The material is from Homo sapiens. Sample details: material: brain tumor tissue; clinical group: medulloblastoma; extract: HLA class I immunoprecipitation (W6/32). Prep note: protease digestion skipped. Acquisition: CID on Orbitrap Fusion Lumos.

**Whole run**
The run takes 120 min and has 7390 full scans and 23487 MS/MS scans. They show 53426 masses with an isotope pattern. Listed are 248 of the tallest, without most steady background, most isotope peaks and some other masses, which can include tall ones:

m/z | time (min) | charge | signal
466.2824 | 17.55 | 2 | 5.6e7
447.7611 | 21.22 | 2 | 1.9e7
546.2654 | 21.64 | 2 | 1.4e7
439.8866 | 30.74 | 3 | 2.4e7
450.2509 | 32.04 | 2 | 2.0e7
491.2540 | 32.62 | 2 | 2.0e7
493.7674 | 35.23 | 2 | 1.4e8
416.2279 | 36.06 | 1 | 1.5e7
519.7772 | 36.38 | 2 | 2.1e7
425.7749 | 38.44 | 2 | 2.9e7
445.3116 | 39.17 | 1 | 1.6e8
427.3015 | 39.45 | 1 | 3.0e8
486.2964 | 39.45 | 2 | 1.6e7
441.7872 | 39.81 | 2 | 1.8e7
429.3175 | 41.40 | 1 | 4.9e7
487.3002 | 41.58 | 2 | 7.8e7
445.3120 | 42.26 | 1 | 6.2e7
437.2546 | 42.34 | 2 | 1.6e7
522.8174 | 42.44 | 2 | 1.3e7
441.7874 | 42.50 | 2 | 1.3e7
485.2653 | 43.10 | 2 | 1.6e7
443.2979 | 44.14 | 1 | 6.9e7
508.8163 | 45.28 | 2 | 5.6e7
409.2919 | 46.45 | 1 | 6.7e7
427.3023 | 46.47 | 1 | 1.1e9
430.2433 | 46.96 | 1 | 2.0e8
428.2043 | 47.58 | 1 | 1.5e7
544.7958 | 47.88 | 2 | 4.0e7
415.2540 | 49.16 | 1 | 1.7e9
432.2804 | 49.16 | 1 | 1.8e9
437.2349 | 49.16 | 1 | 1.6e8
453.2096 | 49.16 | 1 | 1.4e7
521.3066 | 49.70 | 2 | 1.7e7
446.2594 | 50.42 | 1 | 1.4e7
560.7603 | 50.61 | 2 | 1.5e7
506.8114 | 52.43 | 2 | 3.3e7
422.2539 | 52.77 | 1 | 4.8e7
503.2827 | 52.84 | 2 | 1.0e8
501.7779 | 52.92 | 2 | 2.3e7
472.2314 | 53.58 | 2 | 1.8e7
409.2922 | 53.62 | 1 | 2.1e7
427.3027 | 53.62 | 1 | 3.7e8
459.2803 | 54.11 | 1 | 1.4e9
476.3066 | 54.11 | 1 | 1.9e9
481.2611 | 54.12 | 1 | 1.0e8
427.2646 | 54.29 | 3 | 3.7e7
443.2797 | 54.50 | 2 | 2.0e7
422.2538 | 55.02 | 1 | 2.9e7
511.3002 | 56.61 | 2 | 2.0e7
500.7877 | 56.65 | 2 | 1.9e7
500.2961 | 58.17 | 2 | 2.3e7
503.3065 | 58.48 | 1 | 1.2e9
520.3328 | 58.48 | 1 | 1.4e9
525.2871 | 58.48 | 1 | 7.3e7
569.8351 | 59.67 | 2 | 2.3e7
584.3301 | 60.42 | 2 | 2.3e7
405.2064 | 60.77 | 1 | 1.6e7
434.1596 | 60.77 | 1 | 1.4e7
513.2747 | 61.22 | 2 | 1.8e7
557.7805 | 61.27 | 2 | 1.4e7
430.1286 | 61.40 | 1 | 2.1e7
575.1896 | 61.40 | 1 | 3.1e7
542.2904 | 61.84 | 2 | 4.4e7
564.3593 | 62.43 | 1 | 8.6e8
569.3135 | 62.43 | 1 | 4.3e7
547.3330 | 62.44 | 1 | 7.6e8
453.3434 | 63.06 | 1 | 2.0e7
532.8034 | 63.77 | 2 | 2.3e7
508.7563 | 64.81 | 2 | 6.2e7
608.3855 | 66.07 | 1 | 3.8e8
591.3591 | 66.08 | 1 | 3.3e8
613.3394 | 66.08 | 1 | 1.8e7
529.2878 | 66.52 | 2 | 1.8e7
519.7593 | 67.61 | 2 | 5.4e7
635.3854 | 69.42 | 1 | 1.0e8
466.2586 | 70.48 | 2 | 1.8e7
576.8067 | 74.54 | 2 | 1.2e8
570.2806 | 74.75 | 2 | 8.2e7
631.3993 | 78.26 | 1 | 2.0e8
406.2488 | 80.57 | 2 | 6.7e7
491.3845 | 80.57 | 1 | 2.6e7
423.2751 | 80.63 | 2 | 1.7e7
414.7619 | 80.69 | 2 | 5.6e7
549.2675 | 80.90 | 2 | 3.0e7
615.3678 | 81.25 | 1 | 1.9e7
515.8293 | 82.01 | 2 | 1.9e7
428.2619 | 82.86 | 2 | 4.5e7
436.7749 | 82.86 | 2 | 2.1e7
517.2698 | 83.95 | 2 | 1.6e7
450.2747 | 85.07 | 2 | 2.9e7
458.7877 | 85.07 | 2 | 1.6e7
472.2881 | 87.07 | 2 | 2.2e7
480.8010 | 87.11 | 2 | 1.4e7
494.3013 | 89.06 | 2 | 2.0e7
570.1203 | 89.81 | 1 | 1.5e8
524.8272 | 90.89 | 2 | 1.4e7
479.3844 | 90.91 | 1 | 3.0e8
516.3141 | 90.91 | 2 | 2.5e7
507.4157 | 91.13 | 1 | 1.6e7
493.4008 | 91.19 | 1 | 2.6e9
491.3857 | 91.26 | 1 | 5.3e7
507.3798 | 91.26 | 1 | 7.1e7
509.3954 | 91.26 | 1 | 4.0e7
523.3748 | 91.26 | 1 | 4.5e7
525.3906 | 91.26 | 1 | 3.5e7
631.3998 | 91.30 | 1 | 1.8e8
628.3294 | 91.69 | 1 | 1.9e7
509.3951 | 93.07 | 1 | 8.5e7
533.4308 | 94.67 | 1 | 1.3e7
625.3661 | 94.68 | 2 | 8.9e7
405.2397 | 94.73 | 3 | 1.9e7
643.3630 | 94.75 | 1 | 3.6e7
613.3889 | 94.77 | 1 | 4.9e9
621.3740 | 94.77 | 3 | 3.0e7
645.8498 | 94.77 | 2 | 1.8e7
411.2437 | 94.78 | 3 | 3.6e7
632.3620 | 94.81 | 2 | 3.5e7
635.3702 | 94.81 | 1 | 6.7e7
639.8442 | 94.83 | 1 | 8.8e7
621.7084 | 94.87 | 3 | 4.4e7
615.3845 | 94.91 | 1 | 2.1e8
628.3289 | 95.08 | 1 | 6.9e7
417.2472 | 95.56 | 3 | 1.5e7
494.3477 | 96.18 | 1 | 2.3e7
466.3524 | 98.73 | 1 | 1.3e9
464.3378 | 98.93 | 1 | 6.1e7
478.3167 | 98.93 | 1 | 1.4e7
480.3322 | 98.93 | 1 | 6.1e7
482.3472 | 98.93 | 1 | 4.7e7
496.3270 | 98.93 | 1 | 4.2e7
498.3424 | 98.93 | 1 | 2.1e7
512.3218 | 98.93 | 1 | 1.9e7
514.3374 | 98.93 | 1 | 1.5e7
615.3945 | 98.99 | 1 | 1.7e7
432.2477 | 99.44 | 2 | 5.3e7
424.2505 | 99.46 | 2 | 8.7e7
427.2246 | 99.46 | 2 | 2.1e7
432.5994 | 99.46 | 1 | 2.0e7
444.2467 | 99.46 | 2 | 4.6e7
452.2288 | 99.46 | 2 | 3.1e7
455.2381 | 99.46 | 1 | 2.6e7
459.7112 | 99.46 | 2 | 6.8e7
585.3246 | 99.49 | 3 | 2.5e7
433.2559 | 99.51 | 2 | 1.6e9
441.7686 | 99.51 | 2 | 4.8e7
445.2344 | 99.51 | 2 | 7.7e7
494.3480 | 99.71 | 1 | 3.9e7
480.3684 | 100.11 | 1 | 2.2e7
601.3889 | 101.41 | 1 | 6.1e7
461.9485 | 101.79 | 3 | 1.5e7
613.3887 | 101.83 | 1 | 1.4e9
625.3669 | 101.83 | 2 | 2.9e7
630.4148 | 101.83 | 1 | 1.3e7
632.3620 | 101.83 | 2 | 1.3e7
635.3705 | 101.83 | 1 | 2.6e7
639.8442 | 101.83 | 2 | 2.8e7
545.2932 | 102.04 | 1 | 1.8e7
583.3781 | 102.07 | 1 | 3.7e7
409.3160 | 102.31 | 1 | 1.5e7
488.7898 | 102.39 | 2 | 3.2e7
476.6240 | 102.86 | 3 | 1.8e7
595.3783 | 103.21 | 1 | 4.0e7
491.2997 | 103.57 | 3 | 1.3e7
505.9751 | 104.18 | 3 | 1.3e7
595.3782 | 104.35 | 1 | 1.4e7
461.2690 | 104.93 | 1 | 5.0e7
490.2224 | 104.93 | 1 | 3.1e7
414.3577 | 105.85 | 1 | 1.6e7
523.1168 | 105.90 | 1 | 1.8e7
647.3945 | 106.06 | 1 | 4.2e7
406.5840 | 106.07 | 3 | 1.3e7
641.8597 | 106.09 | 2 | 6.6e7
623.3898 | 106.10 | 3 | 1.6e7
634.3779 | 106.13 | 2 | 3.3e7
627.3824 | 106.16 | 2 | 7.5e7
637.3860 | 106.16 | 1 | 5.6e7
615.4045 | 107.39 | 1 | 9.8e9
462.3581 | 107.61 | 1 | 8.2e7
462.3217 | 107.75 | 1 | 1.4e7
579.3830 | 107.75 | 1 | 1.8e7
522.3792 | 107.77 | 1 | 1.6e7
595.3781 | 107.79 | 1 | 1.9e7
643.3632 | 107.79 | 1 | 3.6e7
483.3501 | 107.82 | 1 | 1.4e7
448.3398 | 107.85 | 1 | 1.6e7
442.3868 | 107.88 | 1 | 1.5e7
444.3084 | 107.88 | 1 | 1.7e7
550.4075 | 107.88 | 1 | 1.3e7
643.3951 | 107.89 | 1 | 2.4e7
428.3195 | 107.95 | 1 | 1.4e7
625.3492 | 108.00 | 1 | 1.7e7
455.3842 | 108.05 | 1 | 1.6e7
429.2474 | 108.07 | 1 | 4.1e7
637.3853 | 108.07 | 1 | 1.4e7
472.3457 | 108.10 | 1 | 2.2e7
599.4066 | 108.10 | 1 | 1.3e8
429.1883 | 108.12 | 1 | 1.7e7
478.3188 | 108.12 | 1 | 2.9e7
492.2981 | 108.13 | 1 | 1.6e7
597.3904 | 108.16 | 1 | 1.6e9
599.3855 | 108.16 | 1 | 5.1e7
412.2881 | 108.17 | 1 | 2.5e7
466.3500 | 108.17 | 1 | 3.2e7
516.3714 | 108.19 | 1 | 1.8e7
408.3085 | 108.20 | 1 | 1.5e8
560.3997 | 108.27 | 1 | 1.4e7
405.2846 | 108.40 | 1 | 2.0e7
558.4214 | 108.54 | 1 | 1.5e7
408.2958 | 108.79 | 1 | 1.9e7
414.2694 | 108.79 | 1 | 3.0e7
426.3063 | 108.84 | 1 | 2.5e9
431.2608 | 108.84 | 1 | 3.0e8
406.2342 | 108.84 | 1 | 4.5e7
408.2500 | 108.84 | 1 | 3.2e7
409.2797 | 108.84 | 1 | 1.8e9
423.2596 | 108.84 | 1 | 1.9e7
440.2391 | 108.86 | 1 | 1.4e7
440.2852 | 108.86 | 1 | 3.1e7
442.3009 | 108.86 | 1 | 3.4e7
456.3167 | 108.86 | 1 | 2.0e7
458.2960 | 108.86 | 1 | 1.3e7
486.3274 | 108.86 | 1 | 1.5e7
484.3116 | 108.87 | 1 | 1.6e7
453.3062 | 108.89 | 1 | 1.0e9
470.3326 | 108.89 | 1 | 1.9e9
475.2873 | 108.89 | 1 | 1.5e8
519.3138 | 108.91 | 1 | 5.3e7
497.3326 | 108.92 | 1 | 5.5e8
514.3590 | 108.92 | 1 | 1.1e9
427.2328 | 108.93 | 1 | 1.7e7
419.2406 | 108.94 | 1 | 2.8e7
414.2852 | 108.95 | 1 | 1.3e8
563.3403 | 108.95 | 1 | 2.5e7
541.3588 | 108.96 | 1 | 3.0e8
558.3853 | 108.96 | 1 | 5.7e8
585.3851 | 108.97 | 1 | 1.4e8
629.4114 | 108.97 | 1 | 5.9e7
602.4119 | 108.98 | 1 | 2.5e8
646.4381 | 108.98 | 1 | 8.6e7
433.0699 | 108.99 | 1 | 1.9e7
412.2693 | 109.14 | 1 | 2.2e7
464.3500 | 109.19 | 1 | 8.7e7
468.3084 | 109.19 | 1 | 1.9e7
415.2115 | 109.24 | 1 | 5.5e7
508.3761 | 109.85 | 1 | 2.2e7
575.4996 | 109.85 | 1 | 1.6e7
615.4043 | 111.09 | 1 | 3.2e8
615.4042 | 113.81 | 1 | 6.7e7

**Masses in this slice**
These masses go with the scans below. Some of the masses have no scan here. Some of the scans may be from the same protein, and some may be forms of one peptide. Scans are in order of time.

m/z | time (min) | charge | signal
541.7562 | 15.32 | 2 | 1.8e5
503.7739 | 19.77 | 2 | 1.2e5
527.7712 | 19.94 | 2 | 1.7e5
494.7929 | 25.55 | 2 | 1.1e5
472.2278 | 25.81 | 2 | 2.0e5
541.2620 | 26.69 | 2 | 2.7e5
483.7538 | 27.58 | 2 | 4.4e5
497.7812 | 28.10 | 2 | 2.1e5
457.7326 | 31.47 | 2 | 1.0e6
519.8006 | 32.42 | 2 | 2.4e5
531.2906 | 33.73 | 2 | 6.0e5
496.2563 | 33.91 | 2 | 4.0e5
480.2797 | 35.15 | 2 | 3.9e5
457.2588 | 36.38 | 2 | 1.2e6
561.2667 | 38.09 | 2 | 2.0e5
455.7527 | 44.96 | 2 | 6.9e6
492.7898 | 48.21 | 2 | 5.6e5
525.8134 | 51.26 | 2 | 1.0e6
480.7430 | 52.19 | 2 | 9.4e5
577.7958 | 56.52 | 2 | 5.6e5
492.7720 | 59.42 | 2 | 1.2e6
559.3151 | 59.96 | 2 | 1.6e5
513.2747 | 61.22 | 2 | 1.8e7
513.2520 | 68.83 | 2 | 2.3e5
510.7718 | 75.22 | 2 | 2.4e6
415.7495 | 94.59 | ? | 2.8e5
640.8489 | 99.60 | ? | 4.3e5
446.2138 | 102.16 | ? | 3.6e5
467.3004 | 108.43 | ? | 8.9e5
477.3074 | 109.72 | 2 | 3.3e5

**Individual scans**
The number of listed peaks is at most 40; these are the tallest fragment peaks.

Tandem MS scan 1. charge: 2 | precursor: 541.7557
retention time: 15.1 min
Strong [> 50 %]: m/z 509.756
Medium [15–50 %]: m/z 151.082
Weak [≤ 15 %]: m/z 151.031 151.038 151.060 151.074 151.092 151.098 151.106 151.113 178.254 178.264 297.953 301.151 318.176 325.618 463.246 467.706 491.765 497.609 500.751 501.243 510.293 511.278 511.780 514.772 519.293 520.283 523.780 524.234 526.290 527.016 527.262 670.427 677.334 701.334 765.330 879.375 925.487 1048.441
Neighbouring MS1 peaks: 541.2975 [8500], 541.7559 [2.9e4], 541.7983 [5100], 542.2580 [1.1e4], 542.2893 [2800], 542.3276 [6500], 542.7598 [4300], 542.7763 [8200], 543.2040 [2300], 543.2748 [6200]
Sequence: none found

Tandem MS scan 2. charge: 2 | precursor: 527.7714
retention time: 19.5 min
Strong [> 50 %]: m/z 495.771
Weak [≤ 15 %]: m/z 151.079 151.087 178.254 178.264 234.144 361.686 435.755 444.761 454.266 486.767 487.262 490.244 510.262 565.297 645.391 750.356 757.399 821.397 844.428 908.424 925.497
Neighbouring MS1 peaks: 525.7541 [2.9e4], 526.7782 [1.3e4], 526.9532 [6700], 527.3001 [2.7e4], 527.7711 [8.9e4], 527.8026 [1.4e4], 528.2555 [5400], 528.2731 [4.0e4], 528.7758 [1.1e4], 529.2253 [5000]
Sequence: RVSM(ox)PYASK
ID confidence: 90%
Runners-up: none in contention
Source protein: von Willebrand factor (VWF, P04275)
Fragment annotation:
- 234.144: y2
- 490.244: b4
- 495.771: precursor-CH4SO²⁺
- 565.297: y5
- 750.356: b6
- 757.399: b7-CH4SO
- 821.397: b7
- 844.428: b8-CH4SO
- 908.424: b8

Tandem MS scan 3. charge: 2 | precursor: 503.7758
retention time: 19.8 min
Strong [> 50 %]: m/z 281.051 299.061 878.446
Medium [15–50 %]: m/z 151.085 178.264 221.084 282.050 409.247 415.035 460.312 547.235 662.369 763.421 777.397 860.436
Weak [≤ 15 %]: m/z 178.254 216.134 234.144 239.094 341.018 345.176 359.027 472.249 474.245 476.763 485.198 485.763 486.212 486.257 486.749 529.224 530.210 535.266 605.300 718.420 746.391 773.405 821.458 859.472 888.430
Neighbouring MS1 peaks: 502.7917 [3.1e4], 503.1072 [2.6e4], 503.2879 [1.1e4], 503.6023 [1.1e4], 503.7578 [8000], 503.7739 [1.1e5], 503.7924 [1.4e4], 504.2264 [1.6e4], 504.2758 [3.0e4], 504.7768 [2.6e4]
Sequence: KTDSDIISK
ID confidence: 99%
Runners-up: none in contention
Source protein: U2 small nuclear ribonucleoprotein B'' (SNRPB2, P08579)
Fragment annotation:
- 216.134: y2-H2O
- 234.144: y2
- 345.176: b3
- 460.312: y4
- 529.224: b5-H2O
- 530.210: b5-NH3
- 547.235: b5
- 662.369: y6
- 773.405: b7
- 777.397: y7
- 860.436: b8
- 878.446: y8

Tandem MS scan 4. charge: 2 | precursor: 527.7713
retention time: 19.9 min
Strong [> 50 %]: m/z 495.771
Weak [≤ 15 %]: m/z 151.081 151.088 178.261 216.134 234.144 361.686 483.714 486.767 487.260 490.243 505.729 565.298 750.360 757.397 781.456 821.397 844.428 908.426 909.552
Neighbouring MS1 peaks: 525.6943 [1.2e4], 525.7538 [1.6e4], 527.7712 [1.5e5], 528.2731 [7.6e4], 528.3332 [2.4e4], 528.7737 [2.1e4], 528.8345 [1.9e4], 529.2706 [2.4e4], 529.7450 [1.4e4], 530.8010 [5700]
Same precursor as scan 2 and at about the same time. The peaks in common include that scan's b4, b6, b7, b8, y2 and y5.
Sequence: RVSM(ox)PYASK
ID confidence: 90%
Runners-up: none in contention
Source protein: von Willebrand factor (VWF, P04275)
Fragment annotation:
- 216.134: y2-H2O
- 234.144: y2
- 490.243: b4
- 495.771: precursor-CH4SO²⁺
- 565.298: y5
- 750.360: b6
- 757.397: b7-CH4SO
- 821.397: b7
- 844.428: b8-CH4SO
- 908.426: b8

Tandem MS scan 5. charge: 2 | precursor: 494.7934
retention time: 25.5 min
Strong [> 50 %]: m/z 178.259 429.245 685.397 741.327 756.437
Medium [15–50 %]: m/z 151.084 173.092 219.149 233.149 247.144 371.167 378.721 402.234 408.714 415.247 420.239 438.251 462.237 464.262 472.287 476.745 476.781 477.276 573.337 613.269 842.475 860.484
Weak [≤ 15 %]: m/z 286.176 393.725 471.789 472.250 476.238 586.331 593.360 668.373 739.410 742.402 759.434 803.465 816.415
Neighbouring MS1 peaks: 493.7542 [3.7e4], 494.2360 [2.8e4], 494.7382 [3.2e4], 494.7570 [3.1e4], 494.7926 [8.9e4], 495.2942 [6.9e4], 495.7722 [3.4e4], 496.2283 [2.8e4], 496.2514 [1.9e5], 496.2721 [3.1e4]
Sequence: KTREAVATL
ID confidence: 95%
Runners-up: none in contention
Source protein: Cohesin subunit SA-1 (STAG1, Q8WVM7)
Fragment annotation:
- 233.149: y2
- 286.176: y3-H2O
- 378.721: b7²⁺
- 420.239: b8-H2O²⁺
- 429.245: b8²⁺
- 586.331: b5
- 668.373: b6-NH3
- 685.397: b6
- 739.410: b7-NH3
- 742.402: y7-NH3
- 756.437: b7
- 759.434: y7
- 842.475: y8-H2O
- 860.484: y8

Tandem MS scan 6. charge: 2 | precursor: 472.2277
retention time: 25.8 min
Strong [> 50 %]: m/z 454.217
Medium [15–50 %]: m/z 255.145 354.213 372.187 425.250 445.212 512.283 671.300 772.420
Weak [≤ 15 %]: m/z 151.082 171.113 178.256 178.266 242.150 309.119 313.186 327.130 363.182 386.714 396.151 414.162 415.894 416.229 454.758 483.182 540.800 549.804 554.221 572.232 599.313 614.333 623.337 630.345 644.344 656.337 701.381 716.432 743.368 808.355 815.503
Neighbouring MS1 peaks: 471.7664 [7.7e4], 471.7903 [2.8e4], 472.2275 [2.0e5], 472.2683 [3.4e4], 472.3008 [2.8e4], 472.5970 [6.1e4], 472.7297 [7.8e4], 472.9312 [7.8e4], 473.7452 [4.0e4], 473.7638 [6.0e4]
Sequence: EASGSSAVHV
ID confidence: 99%
Runners-up: none in contention
Source protein: Basement membrane-specific heparan sulfate proteoglycan core protein (HSPG2, P98160)
Fragment annotation:
- 255.145: y2
- 327.130: b4-H2O
- 354.213: y3
- 363.182: y8-H2O²⁺
- 372.187: y8²⁺
- 414.162: b5-H2O
- 425.250: y4
- 512.283: y5
- 572.232: b7-H2O
- 599.313: y6
- 656.337: y7
- 671.300: b8-H2O
- 743.368: y8
- 808.355: b9-H2O

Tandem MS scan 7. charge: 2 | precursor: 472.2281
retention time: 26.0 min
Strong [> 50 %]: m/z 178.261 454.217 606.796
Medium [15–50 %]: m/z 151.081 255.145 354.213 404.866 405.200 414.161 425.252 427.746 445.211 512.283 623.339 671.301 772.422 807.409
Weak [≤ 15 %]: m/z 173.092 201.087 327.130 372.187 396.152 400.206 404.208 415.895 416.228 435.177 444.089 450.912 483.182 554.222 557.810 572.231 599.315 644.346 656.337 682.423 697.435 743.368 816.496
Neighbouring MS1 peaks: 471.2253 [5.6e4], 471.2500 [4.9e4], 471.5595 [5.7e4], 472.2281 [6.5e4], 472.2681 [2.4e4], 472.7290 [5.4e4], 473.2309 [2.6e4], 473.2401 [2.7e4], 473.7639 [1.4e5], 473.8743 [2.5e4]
The same precursor as scan 6 and at about the same time. Shared peaks include scan 6's y2, y3, y4, y5, y6, y7, y8 and y8²⁺.
Sequence: EASGSSAVHV
ID confidence: 99%
Runners-up: none in contention
Source protein: Basement membrane-specific heparan sulfate proteoglycan core protein (HSPG2, P98160)
Fragment annotation:
- 173.092: a2
- 201.087: b2
- 255.145: y2
- 327.130: b4-H2O
- 354.213: y3
- 372.187: y8²⁺
- 414.161: b5-H2O
- 425.252: y4
- 512.283: y5
- 572.231: b7-H2O
- 599.315: y6
- 656.337: y7
- 671.301: b8-H2O
- 743.368: y8

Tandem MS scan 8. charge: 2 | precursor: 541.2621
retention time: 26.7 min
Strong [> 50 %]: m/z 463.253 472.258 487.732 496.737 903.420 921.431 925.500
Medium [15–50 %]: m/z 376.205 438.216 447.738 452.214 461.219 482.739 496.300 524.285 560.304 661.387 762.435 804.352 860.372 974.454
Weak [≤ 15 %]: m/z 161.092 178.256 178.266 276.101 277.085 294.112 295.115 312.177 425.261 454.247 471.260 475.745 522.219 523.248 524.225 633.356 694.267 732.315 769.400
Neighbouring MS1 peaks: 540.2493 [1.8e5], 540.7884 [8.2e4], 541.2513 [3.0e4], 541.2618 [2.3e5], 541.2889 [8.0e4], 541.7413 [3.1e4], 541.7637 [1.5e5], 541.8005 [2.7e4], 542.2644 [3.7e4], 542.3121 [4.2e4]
Sequence: ETYQGDKVAA
ID confidence: 90%
Runners-up: none in contention
Source protein: Basement membrane-specific heparan sulfate proteoglycan core protein (HSPG2, P98160)
Fragment annotation:
- 161.092: y2
- 452.214: b8-H2O²⁺
- 461.219: b8²⁺
- 487.732: b9-H2O²⁺
- 496.737: b9²⁺
- 522.219: b4
- 560.304: y6
- 694.267: b6
- 804.352: b7-H2O
- 903.420: b8-H2O
- 921.431: b8
- 974.454: b9-H2O
Further peaks fit a co-eluting peptide: SVFNHAIRH, charge 2, m/z 540.79; its peaks: y2 312.177, y3 425.261, y4 496.300, y5 633.356, b7 769.400, b8 925.500

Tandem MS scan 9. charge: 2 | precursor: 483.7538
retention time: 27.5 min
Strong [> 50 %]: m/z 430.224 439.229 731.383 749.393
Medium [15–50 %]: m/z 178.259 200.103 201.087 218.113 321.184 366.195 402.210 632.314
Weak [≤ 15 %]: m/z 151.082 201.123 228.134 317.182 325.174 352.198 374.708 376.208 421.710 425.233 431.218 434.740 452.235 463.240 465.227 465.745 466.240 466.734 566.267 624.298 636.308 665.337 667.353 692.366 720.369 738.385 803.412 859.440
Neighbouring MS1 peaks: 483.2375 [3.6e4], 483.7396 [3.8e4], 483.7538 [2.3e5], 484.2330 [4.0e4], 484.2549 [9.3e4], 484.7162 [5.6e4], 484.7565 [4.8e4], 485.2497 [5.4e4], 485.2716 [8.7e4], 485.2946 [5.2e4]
Sequence: EVANHVVQA
ID confidence: 99%
Runners-up: none in contention
Source protein: Nck-associated protein 5-like (NCKAP5L, Q9HCH0)
Fragment annotation:
- 200.103: y2-H2O
- 201.087: y2-NH3
- 201.123: a2
- 218.113: y2
- 228.134: internal VQ
- 317.182: y3
- 366.195: b7-H2O²⁺
- 430.224: b8-H2O²⁺
- 439.229: b8²⁺
- 632.314: b6-H2O
- 667.353: y6
- 731.383: b7-H2O
- 738.385: y7
- 749.393: b7
- 859.440: b8-H2O

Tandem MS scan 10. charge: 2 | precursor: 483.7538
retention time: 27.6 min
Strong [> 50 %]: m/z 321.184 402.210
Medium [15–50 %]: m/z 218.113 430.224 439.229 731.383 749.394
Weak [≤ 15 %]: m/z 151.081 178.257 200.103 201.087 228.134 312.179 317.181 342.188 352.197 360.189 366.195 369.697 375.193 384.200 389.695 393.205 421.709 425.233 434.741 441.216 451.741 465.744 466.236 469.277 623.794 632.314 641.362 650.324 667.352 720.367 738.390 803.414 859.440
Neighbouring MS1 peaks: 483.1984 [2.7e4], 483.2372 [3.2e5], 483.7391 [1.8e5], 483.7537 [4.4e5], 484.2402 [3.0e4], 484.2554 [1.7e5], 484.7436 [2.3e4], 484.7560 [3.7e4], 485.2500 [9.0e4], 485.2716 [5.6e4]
The same precursor as scan 9 and at about the same time. The peaks in common include that scan's b7, b8²⁺, y2, y3, y6 and y7.
Sequence: EVANHVVQA
ID confidence: 99%
Runners-up: none in contention
Source protein: Nck-associated protein 5-like (NCKAP5L, Q9HCH0)
Fragment annotation:
- 200.103: y2-H2O
- 201.087: y2-NH3
- 218.113: y2
- 228.134: internal VQ
- 317.181: y3
- 366.195: b7-H2O²⁺
- 369.697: y7²⁺
- 430.224: b8-H2O²⁺
- 439.229: b8²⁺
- 632.314: b6-H2O
- 650.324: b6
- 667.352: y6
- 731.383: b7-H2O
- 738.390: y7
- 749.394: b7
- 859.440: b8-H2O

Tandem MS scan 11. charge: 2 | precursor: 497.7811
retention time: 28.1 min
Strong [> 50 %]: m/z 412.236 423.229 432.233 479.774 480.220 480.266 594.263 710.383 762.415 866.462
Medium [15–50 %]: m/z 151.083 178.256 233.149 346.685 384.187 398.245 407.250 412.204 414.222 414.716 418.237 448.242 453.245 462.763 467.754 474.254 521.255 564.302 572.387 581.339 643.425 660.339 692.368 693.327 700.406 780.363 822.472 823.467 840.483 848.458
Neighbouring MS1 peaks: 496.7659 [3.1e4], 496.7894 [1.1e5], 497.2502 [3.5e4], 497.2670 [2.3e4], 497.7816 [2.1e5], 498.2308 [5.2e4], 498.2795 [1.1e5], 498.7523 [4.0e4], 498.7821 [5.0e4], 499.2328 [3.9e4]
Sequence: KSKSPAYTL
ID confidence: 99%
Runners-up: none in contention
Source protein: Basement membrane-specific heparan sulfate proteoglycan core protein (HSPG2, P98160)
Fragment annotation:
- 233.149: y2
- 423.229: b8-H2O²⁺
- 432.233: b8²⁺
- 564.302: y5
- 581.339: b6-H2O
- 762.415: b7
- 848.458: y8-H2O
- 866.462: y8

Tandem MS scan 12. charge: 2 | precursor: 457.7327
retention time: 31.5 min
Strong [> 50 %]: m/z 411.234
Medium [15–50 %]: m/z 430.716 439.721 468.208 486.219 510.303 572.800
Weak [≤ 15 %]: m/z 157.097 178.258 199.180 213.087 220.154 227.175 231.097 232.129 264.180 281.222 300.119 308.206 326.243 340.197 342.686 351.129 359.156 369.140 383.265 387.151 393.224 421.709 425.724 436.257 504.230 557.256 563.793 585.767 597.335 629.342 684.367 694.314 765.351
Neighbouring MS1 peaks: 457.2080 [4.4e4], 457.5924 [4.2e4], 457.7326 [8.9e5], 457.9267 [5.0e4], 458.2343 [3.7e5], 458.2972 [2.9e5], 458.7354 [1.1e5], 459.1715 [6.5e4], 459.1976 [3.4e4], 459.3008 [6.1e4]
Sequence: ETSSVAHAL
ID confidence: 99%
Runners-up: none in contention
Source protein: G patch domain-containing protein 1 (GPATCH1, Q9BRR8)
Fragment annotation:
- 213.087: b2-H2O
- 231.097: b2
- 300.119: b3-H2O
- 340.197: y3
- 342.686: y7²⁺
- 387.151: b4-H2O
- 393.224: y4-H2O
- 411.234: y4
- 486.219: b5-H2O
- 504.230: b5
- 510.303: y5
- 557.256: b6-H2O
- 597.335: y6
- 684.367: y7
- 694.314: b7-H2O
- 765.351: b8-H2O

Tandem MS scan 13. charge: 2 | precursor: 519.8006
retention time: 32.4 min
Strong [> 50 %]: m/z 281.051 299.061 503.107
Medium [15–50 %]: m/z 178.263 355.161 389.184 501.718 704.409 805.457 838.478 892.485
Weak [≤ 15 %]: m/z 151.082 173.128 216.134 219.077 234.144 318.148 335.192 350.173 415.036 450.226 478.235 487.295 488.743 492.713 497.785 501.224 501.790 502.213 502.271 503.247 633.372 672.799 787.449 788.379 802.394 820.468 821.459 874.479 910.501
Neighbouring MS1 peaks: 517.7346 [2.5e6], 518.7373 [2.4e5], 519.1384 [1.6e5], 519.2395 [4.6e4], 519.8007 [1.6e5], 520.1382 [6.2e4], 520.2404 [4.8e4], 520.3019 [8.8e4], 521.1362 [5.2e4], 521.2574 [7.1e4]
Sequence: SLYRIATSK
ID confidence: 99%
Runners-up: none in contention
Source protein: Molybdate-anion transporter (MFSD5, Q6N075)
Fragment annotation:
- 173.128: a2
- 216.134: y2-H2O
- 234.144: y2
- 335.192: y3
- 633.372: b5
- 704.409: b6
- 787.449: b7-H2O
- 805.457: b7
- 820.468: y7-H2O
- 821.459: y7-NH3
- 838.478: y7
- 874.479: b8-H2O
- 892.485: b8

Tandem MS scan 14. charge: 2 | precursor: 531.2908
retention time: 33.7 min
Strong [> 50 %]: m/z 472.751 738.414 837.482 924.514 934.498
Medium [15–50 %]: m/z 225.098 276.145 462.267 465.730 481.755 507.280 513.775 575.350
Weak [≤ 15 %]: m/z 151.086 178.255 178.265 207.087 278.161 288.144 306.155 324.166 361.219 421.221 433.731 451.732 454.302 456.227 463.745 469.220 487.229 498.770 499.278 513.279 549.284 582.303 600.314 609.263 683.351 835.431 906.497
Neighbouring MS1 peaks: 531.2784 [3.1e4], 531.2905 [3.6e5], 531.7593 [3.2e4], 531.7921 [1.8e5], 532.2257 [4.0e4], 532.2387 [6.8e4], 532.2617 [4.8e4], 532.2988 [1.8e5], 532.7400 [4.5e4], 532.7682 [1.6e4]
Sequence: HSVYITSRV
ID confidence: 99%
Runners-up: none in contention
Source protein: Ankyrin repeat and BTB/POZ domain-containing protein 2 (ABTB2, Q8N961)
Fragment annotation:
- 207.087: b2-H2O
- 225.098: b2
- 306.155: b3-H2O
- 324.166: b3
- 361.219: y3
- 462.267: y4
- 463.745: b8-H2O²⁺
- 469.220: b4-H2O
- 472.751: b8²⁺
- 487.229: b4
- 575.350: y5
- 582.303: b5-H2O
- 600.314: b5
- 683.351: b6-H2O
- 738.414: y6
- 837.482: y7
- 906.497: y8-H2O
- 924.514: y8

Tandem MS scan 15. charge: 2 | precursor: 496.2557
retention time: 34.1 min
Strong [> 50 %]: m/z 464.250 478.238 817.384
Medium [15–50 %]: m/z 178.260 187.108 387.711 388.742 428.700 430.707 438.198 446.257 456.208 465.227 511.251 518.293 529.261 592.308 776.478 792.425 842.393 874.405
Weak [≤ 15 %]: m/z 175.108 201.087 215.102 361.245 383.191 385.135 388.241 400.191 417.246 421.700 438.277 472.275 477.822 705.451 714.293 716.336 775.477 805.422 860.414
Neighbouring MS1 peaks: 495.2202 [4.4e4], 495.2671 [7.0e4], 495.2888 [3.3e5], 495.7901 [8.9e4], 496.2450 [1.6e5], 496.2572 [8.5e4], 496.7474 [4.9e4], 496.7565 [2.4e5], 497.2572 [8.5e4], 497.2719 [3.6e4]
Sequence: EASSVTREL
ID confidence: 98%
Runners-up: none in contention
Source protein: Zinc finger CCCH domain-containing protein 18 (ZC3H18, Q86VM9)
Fragment annotation:
- 201.087: b2
- 417.246: y3
- 421.700: b8-H2O²⁺
- 430.707: b8²⁺
- 456.208: b5-H2O
- 518.293: y4
- 842.393: b8-H2O
- 860.414: b8

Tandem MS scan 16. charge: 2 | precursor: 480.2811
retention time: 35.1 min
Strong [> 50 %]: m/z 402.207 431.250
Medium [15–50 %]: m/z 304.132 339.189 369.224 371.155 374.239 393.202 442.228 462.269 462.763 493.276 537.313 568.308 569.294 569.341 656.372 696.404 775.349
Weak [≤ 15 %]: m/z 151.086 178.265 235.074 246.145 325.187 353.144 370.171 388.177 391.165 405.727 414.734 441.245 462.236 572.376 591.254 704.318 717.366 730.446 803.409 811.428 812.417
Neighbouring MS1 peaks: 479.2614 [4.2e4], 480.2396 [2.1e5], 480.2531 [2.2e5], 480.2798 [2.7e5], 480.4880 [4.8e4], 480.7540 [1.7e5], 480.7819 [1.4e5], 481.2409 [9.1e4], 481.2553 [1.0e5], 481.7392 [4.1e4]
Sequence: QTSAVVKNL
ID confidence: 98%
Runners-up: none in contention
Source protein: Protein MIX23 (MIX23, Q4VC31)
Fragment annotation:
- 246.145: y2
- 370.171: b4-H2O
- 371.155: b4-NH3
- 374.239: y3
- 388.177: b4
- 405.727: b8-H2O²⁺
- 414.734: b8²⁺
- 568.308: b6-H2O
- 569.294: b6-NH3
- 572.376: y5
- 696.404: b7-H2O
- 730.446: y7
- 811.428: b8-NH3
Further peaks fit a co-eluting peptide: GVM(ox)SPPLSR, charge 2, m/z 480.25; its peaks: b3 304.132, b4 391.165, y5 569.341, y6 656.372, y7 803.409

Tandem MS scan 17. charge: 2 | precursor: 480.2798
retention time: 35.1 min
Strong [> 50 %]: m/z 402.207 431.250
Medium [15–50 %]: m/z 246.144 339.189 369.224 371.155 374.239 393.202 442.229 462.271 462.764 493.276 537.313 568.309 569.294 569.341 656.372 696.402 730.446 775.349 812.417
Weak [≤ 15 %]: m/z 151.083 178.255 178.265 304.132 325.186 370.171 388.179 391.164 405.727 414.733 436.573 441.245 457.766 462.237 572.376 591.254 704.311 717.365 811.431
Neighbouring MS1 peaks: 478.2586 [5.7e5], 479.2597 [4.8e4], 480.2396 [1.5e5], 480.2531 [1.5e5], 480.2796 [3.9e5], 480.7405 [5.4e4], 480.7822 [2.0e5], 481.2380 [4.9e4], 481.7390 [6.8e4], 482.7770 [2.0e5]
The same precursor as scan 16 and at about the same time. The peaks in common include scan 16's b4, b8²⁺, y2, y3, y5 and y7.
Sequence: QTSAVVKNL
ID confidence: 98%
Runners-up: none in contention
Source protein: Protein MIX23 (MIX23, Q4VC31)
Fragment annotation:
- 246.144: y2
- 370.171: b4-H2O
- 371.155: b4-NH3
- 374.239: y3
- 388.179: b4
- 405.727: b8-H2O²⁺
- 414.733: b8²⁺
- 568.309: b6-H2O
- 569.294: b6-NH3
- 572.376: y5
- 696.402: b7-H2O
- 730.446: y7
- 811.431: b8-NH3
Further peaks fit a co-eluting peptide: GVM(ox)SPPLSR, charge 2, m/z 480.25; its peaks: b3 304.132, b4 391.164, y5 569.341, y6 656.372

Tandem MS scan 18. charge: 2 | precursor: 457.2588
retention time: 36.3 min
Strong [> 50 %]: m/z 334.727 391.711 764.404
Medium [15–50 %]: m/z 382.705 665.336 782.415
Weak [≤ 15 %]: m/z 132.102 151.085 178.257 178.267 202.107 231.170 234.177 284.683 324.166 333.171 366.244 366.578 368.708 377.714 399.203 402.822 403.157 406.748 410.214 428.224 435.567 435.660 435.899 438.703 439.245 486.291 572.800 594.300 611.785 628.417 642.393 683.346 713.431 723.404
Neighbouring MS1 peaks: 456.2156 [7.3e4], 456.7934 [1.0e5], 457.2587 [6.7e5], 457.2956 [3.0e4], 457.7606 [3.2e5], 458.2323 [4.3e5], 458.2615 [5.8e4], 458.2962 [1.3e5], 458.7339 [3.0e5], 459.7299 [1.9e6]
Sequence: EAARPSAVL
ID confidence: 99%
Runners-up: none in contention
Source protein: Cytoplasmic tRNA 2-thiolation protein 1 (CTU1, Q7Z7A3)
Fragment annotation:
- 132.102: y1
- 231.170: y2
- 333.171: b7-H2O²⁺
- 382.705: b8-H2O²⁺
- 391.711: b8²⁺
- 410.214: b4-H2O
- 428.224: b4
- 486.291: y5
- 594.300: b6-H2O
- 642.393: y6
- 665.336: b7-H2O
- 683.346: b7
- 713.431: y7
- 764.404: b8-H2O
- 782.415: b8

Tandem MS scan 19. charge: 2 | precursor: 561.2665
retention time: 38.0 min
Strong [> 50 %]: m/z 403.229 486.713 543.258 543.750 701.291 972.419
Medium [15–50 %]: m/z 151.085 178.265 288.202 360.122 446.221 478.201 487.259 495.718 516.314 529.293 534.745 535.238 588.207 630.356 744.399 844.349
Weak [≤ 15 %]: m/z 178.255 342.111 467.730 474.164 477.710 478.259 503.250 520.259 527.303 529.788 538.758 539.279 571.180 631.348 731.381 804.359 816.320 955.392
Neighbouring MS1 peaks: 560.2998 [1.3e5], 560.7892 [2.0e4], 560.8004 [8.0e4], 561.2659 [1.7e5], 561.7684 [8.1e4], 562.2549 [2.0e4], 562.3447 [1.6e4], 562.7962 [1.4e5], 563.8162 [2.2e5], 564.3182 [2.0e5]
Sequence: ETM(ox)NNIDRL
ID confidence: 99%
Runners-up: none in contention
Source protein: Formin-binding protein 1-like (FNBP1L, Q5T0N5)
Fragment annotation:
- 288.202: y2
- 360.122: b3-H2O
- 403.229: y3
- 446.221: y7²⁺
- 474.164: b4-H2O
- 486.713: b8-H2O²⁺
- 495.718: b8²⁺
- 516.314: y4
- 588.207: b5-H2O
- 630.356: y5
- 701.291: b6-H2O
- 744.399: y6
- 816.320: b7-H2O
- 972.419: b8-H2O

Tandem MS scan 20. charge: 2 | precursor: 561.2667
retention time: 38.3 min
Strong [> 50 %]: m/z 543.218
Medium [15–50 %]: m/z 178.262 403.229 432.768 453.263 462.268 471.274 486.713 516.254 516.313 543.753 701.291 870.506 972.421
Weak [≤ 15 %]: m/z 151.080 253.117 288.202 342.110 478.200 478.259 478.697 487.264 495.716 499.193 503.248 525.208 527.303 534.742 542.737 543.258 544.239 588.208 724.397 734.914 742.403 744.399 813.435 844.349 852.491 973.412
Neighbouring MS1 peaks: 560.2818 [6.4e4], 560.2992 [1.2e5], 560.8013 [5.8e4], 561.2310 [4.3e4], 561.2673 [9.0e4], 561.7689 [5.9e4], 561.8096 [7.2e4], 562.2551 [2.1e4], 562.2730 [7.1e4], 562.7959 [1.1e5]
The same precursor as scan 19 and at about the same time. Recurring here: that scan's b8²⁺, y2, y3, y4 and y6.
Sequence: ETM(ox)NNIDRL
ID confidence: 99%
Runners-up: none in contention
Source protein: Formin-binding protein 1-like (FNBP1L, Q5T0N5)
Fragment annotation:
- 288.202: y2
- 403.229: y3
- 486.713: b8-H2O²⁺
- 495.716: b8²⁺
- 516.313: y4
- 588.208: b5-H2O
- 701.291: b6-H2O
- 744.399: y6
- 972.421: b8-H2O

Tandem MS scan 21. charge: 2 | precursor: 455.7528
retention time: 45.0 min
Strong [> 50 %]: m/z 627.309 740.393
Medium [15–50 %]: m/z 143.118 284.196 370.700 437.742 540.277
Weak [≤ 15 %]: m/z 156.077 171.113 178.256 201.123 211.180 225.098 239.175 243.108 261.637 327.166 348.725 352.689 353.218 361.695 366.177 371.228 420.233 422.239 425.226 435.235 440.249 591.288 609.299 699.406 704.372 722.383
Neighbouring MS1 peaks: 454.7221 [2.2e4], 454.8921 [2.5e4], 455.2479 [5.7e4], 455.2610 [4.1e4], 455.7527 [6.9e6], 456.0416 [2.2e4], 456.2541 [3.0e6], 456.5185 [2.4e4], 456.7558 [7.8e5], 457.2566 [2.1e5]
Sequence: AVLSSPLSH
ID confidence: 99%
Runners-up: none in contention
Source protein: von Willebrand factor (VWF, P04275)
Fragment annotation:
- 143.118: a2
- 156.077: y1
- 171.113: b2
- 201.123: internal LS
- 225.098: y2-H2O
- 243.108: y2
- 261.637: y5-H2O²⁺
- 284.196: b3
- 353.218: b4-H2O
- 361.695: y7-H2O²⁺
- 370.700: y7²⁺
- 371.228: b4
- 420.233: y8²⁺
- 435.235: y4-H2O
- 440.249: b5-H2O
- 540.277: y5
- 609.299: y6-H2O
- 627.309: y6
- 722.383: y7-H2O
- 740.393: y7

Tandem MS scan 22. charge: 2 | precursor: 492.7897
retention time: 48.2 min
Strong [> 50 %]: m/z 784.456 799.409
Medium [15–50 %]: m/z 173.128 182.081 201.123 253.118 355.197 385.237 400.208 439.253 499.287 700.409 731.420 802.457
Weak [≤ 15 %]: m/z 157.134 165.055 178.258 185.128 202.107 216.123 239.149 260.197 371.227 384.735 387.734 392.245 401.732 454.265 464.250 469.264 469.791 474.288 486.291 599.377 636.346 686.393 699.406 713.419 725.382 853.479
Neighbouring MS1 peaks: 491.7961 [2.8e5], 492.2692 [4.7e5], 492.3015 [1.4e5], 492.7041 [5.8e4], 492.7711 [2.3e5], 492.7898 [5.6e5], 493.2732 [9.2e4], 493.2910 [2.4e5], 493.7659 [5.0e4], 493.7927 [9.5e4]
Sequence: TVANIPEKI
ID confidence: 99%
Runners-up: none in contention
Source protein: Speriolin-like protein (SPATC1L, Q9H0A9)
Fragment annotation:
- 173.128: a2
- 201.123: b2
- 260.197: y2
- 355.197: internal PEK
- 371.227: y3-H2O
- 469.264: y4-NH3
- 486.291: y4
- 499.287: b5
- 599.377: y5
- 713.419: y6
- 725.382: b7
- 784.456: y7
- 853.479: b8
Further peaks fit a co-eluting peptide: AIYGRGIAY, charge 2, m/z 492.27; its peaks: y1 182.081, b2 185.128, y2 253.118, y6 636.346, b7 731.420, y7 799.409, b8 802.457

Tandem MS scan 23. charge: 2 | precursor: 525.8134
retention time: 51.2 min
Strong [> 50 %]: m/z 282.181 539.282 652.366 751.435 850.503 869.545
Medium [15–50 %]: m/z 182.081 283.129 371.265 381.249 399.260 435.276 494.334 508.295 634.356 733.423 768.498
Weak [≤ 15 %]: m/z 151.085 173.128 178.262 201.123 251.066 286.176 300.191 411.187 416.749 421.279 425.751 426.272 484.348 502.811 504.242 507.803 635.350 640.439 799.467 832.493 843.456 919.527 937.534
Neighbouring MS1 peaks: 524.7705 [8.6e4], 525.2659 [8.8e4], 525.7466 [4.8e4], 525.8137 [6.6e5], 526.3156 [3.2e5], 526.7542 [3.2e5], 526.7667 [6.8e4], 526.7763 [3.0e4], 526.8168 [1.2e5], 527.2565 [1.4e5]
Sequence: ISVVLKQTY
ID confidence: 99%
Runners-up: none in contention
Source protein: von Willebrand factor (VWF, P04275)
Fragment annotation:
- 173.128: a2
- 182.081: y1
- 201.123: b2
- 282.181: b3-H2O
- 283.129: y2
- 286.176: internal SVV
- 300.191: b3
- 371.265: a4
- 381.249: b4-H2O
- 399.260: b4
- 411.187: y3
- 416.749: y7-H2O²⁺
- 425.751: y7²⁺
- 426.272: b8-H2O²⁺
- 435.276: b8²⁺
- 494.334: b5-H2O
- 539.282: y4
- 634.356: y5-H2O
- 640.439: b6
- 652.366: y5
- 733.423: y6-H2O
- 751.435: y6
- 768.498: b7
- 832.493: y7-H2O
- 850.503: y7
- 869.545: b8
- 919.527: y8-H2O
- 937.534: y8

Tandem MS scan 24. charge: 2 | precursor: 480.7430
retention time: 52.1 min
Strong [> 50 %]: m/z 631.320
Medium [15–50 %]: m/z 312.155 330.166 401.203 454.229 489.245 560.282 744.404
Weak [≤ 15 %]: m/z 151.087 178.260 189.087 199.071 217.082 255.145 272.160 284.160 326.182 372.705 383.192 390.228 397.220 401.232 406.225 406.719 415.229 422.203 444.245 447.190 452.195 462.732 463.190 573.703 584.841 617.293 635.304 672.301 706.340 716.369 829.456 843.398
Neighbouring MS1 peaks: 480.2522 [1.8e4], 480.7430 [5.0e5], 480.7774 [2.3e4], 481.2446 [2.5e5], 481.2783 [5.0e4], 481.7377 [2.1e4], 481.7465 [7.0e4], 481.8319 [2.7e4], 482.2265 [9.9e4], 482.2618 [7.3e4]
Sequence: DTIAAYAHV
ID confidence: 99%
Runners-up: none in contention
Source protein: von Willebrand factor (VWF, P04275)
Fragment annotation:
- 189.087: a2
- 199.071: b2-H2O
- 217.082: b2
- 255.145: y2
- 312.155: b3-H2O
- 326.182: y3
- 330.166: b3
- 372.705: y7²⁺
- 383.192: b4-H2O
- 401.203: b4
- 422.203: b8²⁺
- 454.229: b5-H2O
- 489.245: y4
- 560.282: y5
- 617.293: b6-H2O
- 631.320: y6
- 635.304: b6
- 706.340: b7
- 744.404: y7
- 843.398: b8

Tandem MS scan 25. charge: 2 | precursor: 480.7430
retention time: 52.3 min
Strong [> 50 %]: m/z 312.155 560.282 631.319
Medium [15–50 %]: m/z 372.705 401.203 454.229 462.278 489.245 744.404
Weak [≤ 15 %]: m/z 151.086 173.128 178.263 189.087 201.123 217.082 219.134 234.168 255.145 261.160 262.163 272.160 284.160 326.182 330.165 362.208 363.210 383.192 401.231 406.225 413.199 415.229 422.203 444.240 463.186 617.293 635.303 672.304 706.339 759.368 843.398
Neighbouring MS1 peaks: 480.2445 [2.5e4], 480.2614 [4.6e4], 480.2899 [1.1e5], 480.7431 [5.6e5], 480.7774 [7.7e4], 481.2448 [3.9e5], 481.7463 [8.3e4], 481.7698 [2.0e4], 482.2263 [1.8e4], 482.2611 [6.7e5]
The same precursor as scan 24 and at about the same time. The peaks in common include scan 24's b8²⁺, y2, y3, y4, y5, y6, y7 and y7²⁺.
Sequence: DTIAAYAHV
ID confidence: 99%
Runners-up: none in contention
Source protein: von Willebrand factor (VWF, P04275)
Fragment annotation:
- 189.087: a2
- 217.082: b2
- 255.145: y2
- 312.155: b3-H2O
- 326.182: y3
- 330.165: b3
- 372.705: y7²⁺
- 383.192: b4-H2O
- 401.203: b4
- 413.199: b8-H2O²⁺
- 422.203: b8²⁺
- 454.229: b5-H2O
- 489.245: y4
- 560.282: y5
- 617.293: b6-H2O
- 631.319: y6
- 635.303: b6
- 706.339: b7
- 744.404: y7
- 843.398: b8

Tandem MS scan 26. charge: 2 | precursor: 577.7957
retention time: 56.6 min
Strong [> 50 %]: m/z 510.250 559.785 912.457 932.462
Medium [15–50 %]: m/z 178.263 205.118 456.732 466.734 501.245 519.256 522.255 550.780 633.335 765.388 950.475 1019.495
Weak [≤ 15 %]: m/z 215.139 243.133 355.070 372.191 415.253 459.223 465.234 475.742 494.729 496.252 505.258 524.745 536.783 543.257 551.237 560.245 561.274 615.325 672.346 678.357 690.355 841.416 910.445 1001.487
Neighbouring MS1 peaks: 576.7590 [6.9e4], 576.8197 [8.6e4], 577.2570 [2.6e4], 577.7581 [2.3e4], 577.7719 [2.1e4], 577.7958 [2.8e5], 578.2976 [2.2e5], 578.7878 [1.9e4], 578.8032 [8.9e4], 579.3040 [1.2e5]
Sequence: EIFSRGPYSV
ID confidence: 99%
Runners-up: none in contention
Source protein: Lysine-specific demethylase 3B (KDM3B, Q7LBC6)
Fragment annotation:
- 205.118: y2
- 215.139: a2
- 243.133: b2
- 372.191: b3-H2O
- 456.732: y8²⁺
- 459.223: b4-H2O
- 465.234: y4
- 466.734: b8-H2O²⁺
- 475.742: b8²⁺
- 510.250: b9-H2O²⁺
- 519.256: b9²⁺
- 522.255: y5
- 615.325: b5-H2O
- 633.335: b5
- 672.346: b6-H2O
- 678.357: y6
- 690.355: b6
- 765.388: y7
- 912.457: y8
- 932.462: b8-H2O
- 950.475: b8
- 1019.495: b9-H2O

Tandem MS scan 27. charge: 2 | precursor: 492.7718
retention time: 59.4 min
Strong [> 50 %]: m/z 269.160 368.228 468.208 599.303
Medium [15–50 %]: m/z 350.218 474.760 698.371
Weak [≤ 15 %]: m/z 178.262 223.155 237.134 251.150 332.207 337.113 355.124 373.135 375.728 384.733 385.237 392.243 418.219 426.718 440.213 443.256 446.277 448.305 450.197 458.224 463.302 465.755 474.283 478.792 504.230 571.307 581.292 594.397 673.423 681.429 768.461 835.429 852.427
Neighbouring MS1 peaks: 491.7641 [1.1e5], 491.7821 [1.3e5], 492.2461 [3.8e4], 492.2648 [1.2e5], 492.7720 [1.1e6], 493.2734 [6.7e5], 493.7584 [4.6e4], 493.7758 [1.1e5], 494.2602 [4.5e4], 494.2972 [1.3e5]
Sequence: ESSSLIVHL
ID confidence: 99%
Runners-up: none in contention
Source protein: Zinc finger protein 606 (ZNF606, Q8WXB4)
Fragment annotation:
- 237.134: internal VH
- 251.150: y2-H2O
- 269.160: y2
- 350.218: y3-H2O
- 368.228: y3
- 373.135: b4-H2O
- 375.728: y7-H2O²⁺
- 384.733: y7²⁺
- 418.219: b8-H2O²⁺
- 463.302: y4-H2O
- 504.230: b5
- 594.397: y5
- 599.303: b6-H2O
- 681.429: y6
- 698.371: b7-H2O
- 768.461: y7
- 835.429: b8-H2O

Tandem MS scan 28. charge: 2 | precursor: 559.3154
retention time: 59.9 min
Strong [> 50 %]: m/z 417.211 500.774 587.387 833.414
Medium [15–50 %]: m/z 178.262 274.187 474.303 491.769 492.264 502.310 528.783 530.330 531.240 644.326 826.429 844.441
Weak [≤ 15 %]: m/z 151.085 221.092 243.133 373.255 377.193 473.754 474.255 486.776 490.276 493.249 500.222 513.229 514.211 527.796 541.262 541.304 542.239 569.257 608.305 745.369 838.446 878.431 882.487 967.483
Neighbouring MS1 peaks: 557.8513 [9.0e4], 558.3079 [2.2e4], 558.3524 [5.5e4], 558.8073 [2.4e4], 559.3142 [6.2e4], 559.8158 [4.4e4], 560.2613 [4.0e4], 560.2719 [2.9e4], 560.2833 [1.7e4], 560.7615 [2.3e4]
Sequence: DTSNIITVRV
ID confidence: 99%
Runners-up: none in contention
Source protein: Threonine--tRNA ligase 2, cytoplasmic (TARS3, A2RTX5)
Fragment annotation:
- 274.187: y2
- 373.255: y3
- 474.303: y4
- 491.769: b9-H2O²⁺
- 492.264: b9-NH3²⁺
- 500.774: b9²⁺
- 513.229: b5-H2O
- 514.211: b5-NH3
- 531.240: b5
- 587.387: y5
- 644.326: b6
- 745.369: b7
- 826.429: b8-H2O
- 844.441: b8

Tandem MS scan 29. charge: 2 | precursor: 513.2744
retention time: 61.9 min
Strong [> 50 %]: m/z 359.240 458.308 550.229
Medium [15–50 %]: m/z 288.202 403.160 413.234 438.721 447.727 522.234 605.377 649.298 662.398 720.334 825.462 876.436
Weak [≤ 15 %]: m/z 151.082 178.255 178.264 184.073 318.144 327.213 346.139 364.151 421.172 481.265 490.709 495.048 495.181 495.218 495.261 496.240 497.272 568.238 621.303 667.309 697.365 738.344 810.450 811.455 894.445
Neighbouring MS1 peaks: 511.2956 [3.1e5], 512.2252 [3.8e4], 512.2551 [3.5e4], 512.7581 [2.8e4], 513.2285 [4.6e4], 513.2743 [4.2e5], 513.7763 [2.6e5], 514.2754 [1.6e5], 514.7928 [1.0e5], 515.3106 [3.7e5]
Sequence: EAYGFVARI
ID confidence: 99%
Runners-up: none in contention
Source protein: von Willebrand factor (VWF, P04275)
Fragment annotation:
- 288.202: y2
- 327.213: internal VAR
- 346.139: b3-H2O
- 359.240: y3
- 364.151: b3
- 403.160: b4-H2O
- 413.234: y7²⁺
- 421.172: b4
- 438.721: b8-H2O²⁺
- 447.727: b8²⁺
- 458.308: y4
- 550.229: b5-H2O
- 568.238: b5
- 605.377: y5
- 649.298: b6-H2O
- 662.398: y6
- 667.309: b6
- 720.334: b7-H2O
- 738.344: b7
- 825.462: y7
- 876.436: b8-H2O
- 894.445: b8

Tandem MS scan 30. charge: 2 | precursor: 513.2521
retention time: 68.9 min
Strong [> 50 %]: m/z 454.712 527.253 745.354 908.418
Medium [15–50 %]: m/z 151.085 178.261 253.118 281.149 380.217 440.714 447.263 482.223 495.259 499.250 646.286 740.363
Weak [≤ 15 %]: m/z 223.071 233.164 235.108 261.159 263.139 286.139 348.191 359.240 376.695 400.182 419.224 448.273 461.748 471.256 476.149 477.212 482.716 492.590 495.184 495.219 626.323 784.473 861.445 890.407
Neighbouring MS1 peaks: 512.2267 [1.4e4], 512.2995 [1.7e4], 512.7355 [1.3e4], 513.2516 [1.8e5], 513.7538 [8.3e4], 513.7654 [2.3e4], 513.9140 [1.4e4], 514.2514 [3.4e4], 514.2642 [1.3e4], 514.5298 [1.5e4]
Sequence: DAVNVM(ox)VYV
ID confidence: 99%
Runners-up: none in contention
Source protein: Lysine-specific demethylase 3B (KDM3B, Q7LBC6)
Fragment annotation:
- 263.139: y2-H2O
- 281.149: y2
- 286.139: b3
- 380.217: y3
- 400.182: b4
- 471.256: a5
- 482.223: b5-NH3
- 499.250: b5
- 527.253: y4
- 626.323: y5
- 646.286: b6
- 740.363: y6
- 745.354: b7
- 890.407: b8-H2O
- 908.418: b8

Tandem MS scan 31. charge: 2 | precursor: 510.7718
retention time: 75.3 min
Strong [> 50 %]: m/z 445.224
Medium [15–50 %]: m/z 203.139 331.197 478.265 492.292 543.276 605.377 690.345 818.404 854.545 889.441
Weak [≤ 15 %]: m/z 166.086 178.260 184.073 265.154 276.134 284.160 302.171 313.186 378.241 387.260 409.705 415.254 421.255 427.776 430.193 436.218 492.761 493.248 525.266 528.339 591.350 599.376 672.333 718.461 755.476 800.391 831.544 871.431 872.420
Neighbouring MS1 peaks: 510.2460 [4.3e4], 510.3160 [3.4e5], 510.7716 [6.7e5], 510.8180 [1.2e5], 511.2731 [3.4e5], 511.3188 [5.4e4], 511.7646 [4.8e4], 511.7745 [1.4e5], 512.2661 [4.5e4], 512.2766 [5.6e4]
Sequence: QTAEIFQAL
ID confidence: 99%
Runners-up: none in contention
Source protein: Activated CDC42 kinase 1 (TNK2, Q07912)
Fragment annotation:
- 203.139: y2
- 276.134: internal FQ
- 313.186: y3-H2O
- 331.197: y3
- 430.193: b4
- 478.265: y4
- 525.266: b5-H2O
- 543.276: b5
- 591.350: y5
- 672.333: b6-H2O
- 690.345: b6
- 800.391: b7-H2O
- 818.404: b7
- 871.431: b8-H2O
- 872.420: b8-NH3
- 889.441: b8

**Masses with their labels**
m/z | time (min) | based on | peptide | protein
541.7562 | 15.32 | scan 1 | unlabelled | -
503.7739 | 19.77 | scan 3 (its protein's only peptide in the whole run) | KTDSDIISK | SNRPB2 (rests on one peptide)
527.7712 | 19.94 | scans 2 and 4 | RVSM(ox)PYASK | VWF
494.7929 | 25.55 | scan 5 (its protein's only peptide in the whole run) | KTREAVATL | STAG1 (rests on one peptide)
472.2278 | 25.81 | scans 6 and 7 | EASGSSAVHV | HSPG2
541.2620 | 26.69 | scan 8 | ETYQGDKVAA | HSPG2
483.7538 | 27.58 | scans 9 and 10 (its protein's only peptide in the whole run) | EVANHVVQA | NCKAP5L (rests on one peptide)
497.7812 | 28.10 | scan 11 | KSKSPAYTL | HSPG2
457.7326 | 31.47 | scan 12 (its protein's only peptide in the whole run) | ETSSVAHAL | GPATCH1 (rests on one peptide)
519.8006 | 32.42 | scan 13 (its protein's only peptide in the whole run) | SLYRIATSK | MFSD5 (rests on one peptide)
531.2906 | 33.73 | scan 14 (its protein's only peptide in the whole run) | HSVYITSRV | ABTB2 (rests on one peptide)
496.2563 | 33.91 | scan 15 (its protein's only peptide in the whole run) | EASSVTREL | ZC3H18 (rests on one peptide)
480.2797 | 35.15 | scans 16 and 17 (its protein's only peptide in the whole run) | QTSAVVKNL | MIX23 (rests on one peptide)
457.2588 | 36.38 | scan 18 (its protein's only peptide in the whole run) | EAARPSAVL | CTU1 (rests on one peptide)
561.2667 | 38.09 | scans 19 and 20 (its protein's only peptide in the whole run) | ETM(ox)NNIDRL | FNBP1L (rests on one peptide)
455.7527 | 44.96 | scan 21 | AVLSSPLSH | VWF
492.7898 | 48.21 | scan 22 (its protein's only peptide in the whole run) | TVANIPEKI | SPATC1L (rests on one peptide)
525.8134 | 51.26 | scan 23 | ISVVLKQTY | VWF
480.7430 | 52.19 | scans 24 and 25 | DTIAAYAHV | VWF
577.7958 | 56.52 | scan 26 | EIFSRGPYSV | KDM3B
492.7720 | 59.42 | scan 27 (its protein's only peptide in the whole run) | ESSSLIVHL | ZNF606 (rests on one peptide)
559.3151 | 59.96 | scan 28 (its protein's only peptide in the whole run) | DTSNIITVRV | TARS3 (rests on one peptide)
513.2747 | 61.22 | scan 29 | EAYGFVARI | VWF
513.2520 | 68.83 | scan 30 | DAVNVM(ox)VYV | KDM3B
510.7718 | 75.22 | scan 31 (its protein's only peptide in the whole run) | QTAEIFQAL | TNK2 (rests on one peptide)
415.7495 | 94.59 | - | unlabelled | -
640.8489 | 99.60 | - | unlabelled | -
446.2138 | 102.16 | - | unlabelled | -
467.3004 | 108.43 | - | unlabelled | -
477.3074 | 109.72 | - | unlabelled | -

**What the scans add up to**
- Scans 2, 4, 21, 23, 24, 25 and 29: 5 peptides of von Willebrand factor (VWF, P04275). These scans cover residues 108-116, 132-140, 751-759, 980-988 and 1102-1110 of its 2813 residues.
- Scans 6, 7, 8 and 11: 3 peptides of Basement membrane-specific heparan sulfate proteoglycan core protein (HSPG2, P98160). These scans cover residues 1401-1410, 1796-1804 and 2811-2820 of its 4391 residues.
- Scans 26 and 30: 2 peptides of Lysine-specific demethylase 3B (KDM3B, Q7LBC6). These scans cover residues 189-198 and 1565-1573 of its 1761 residues.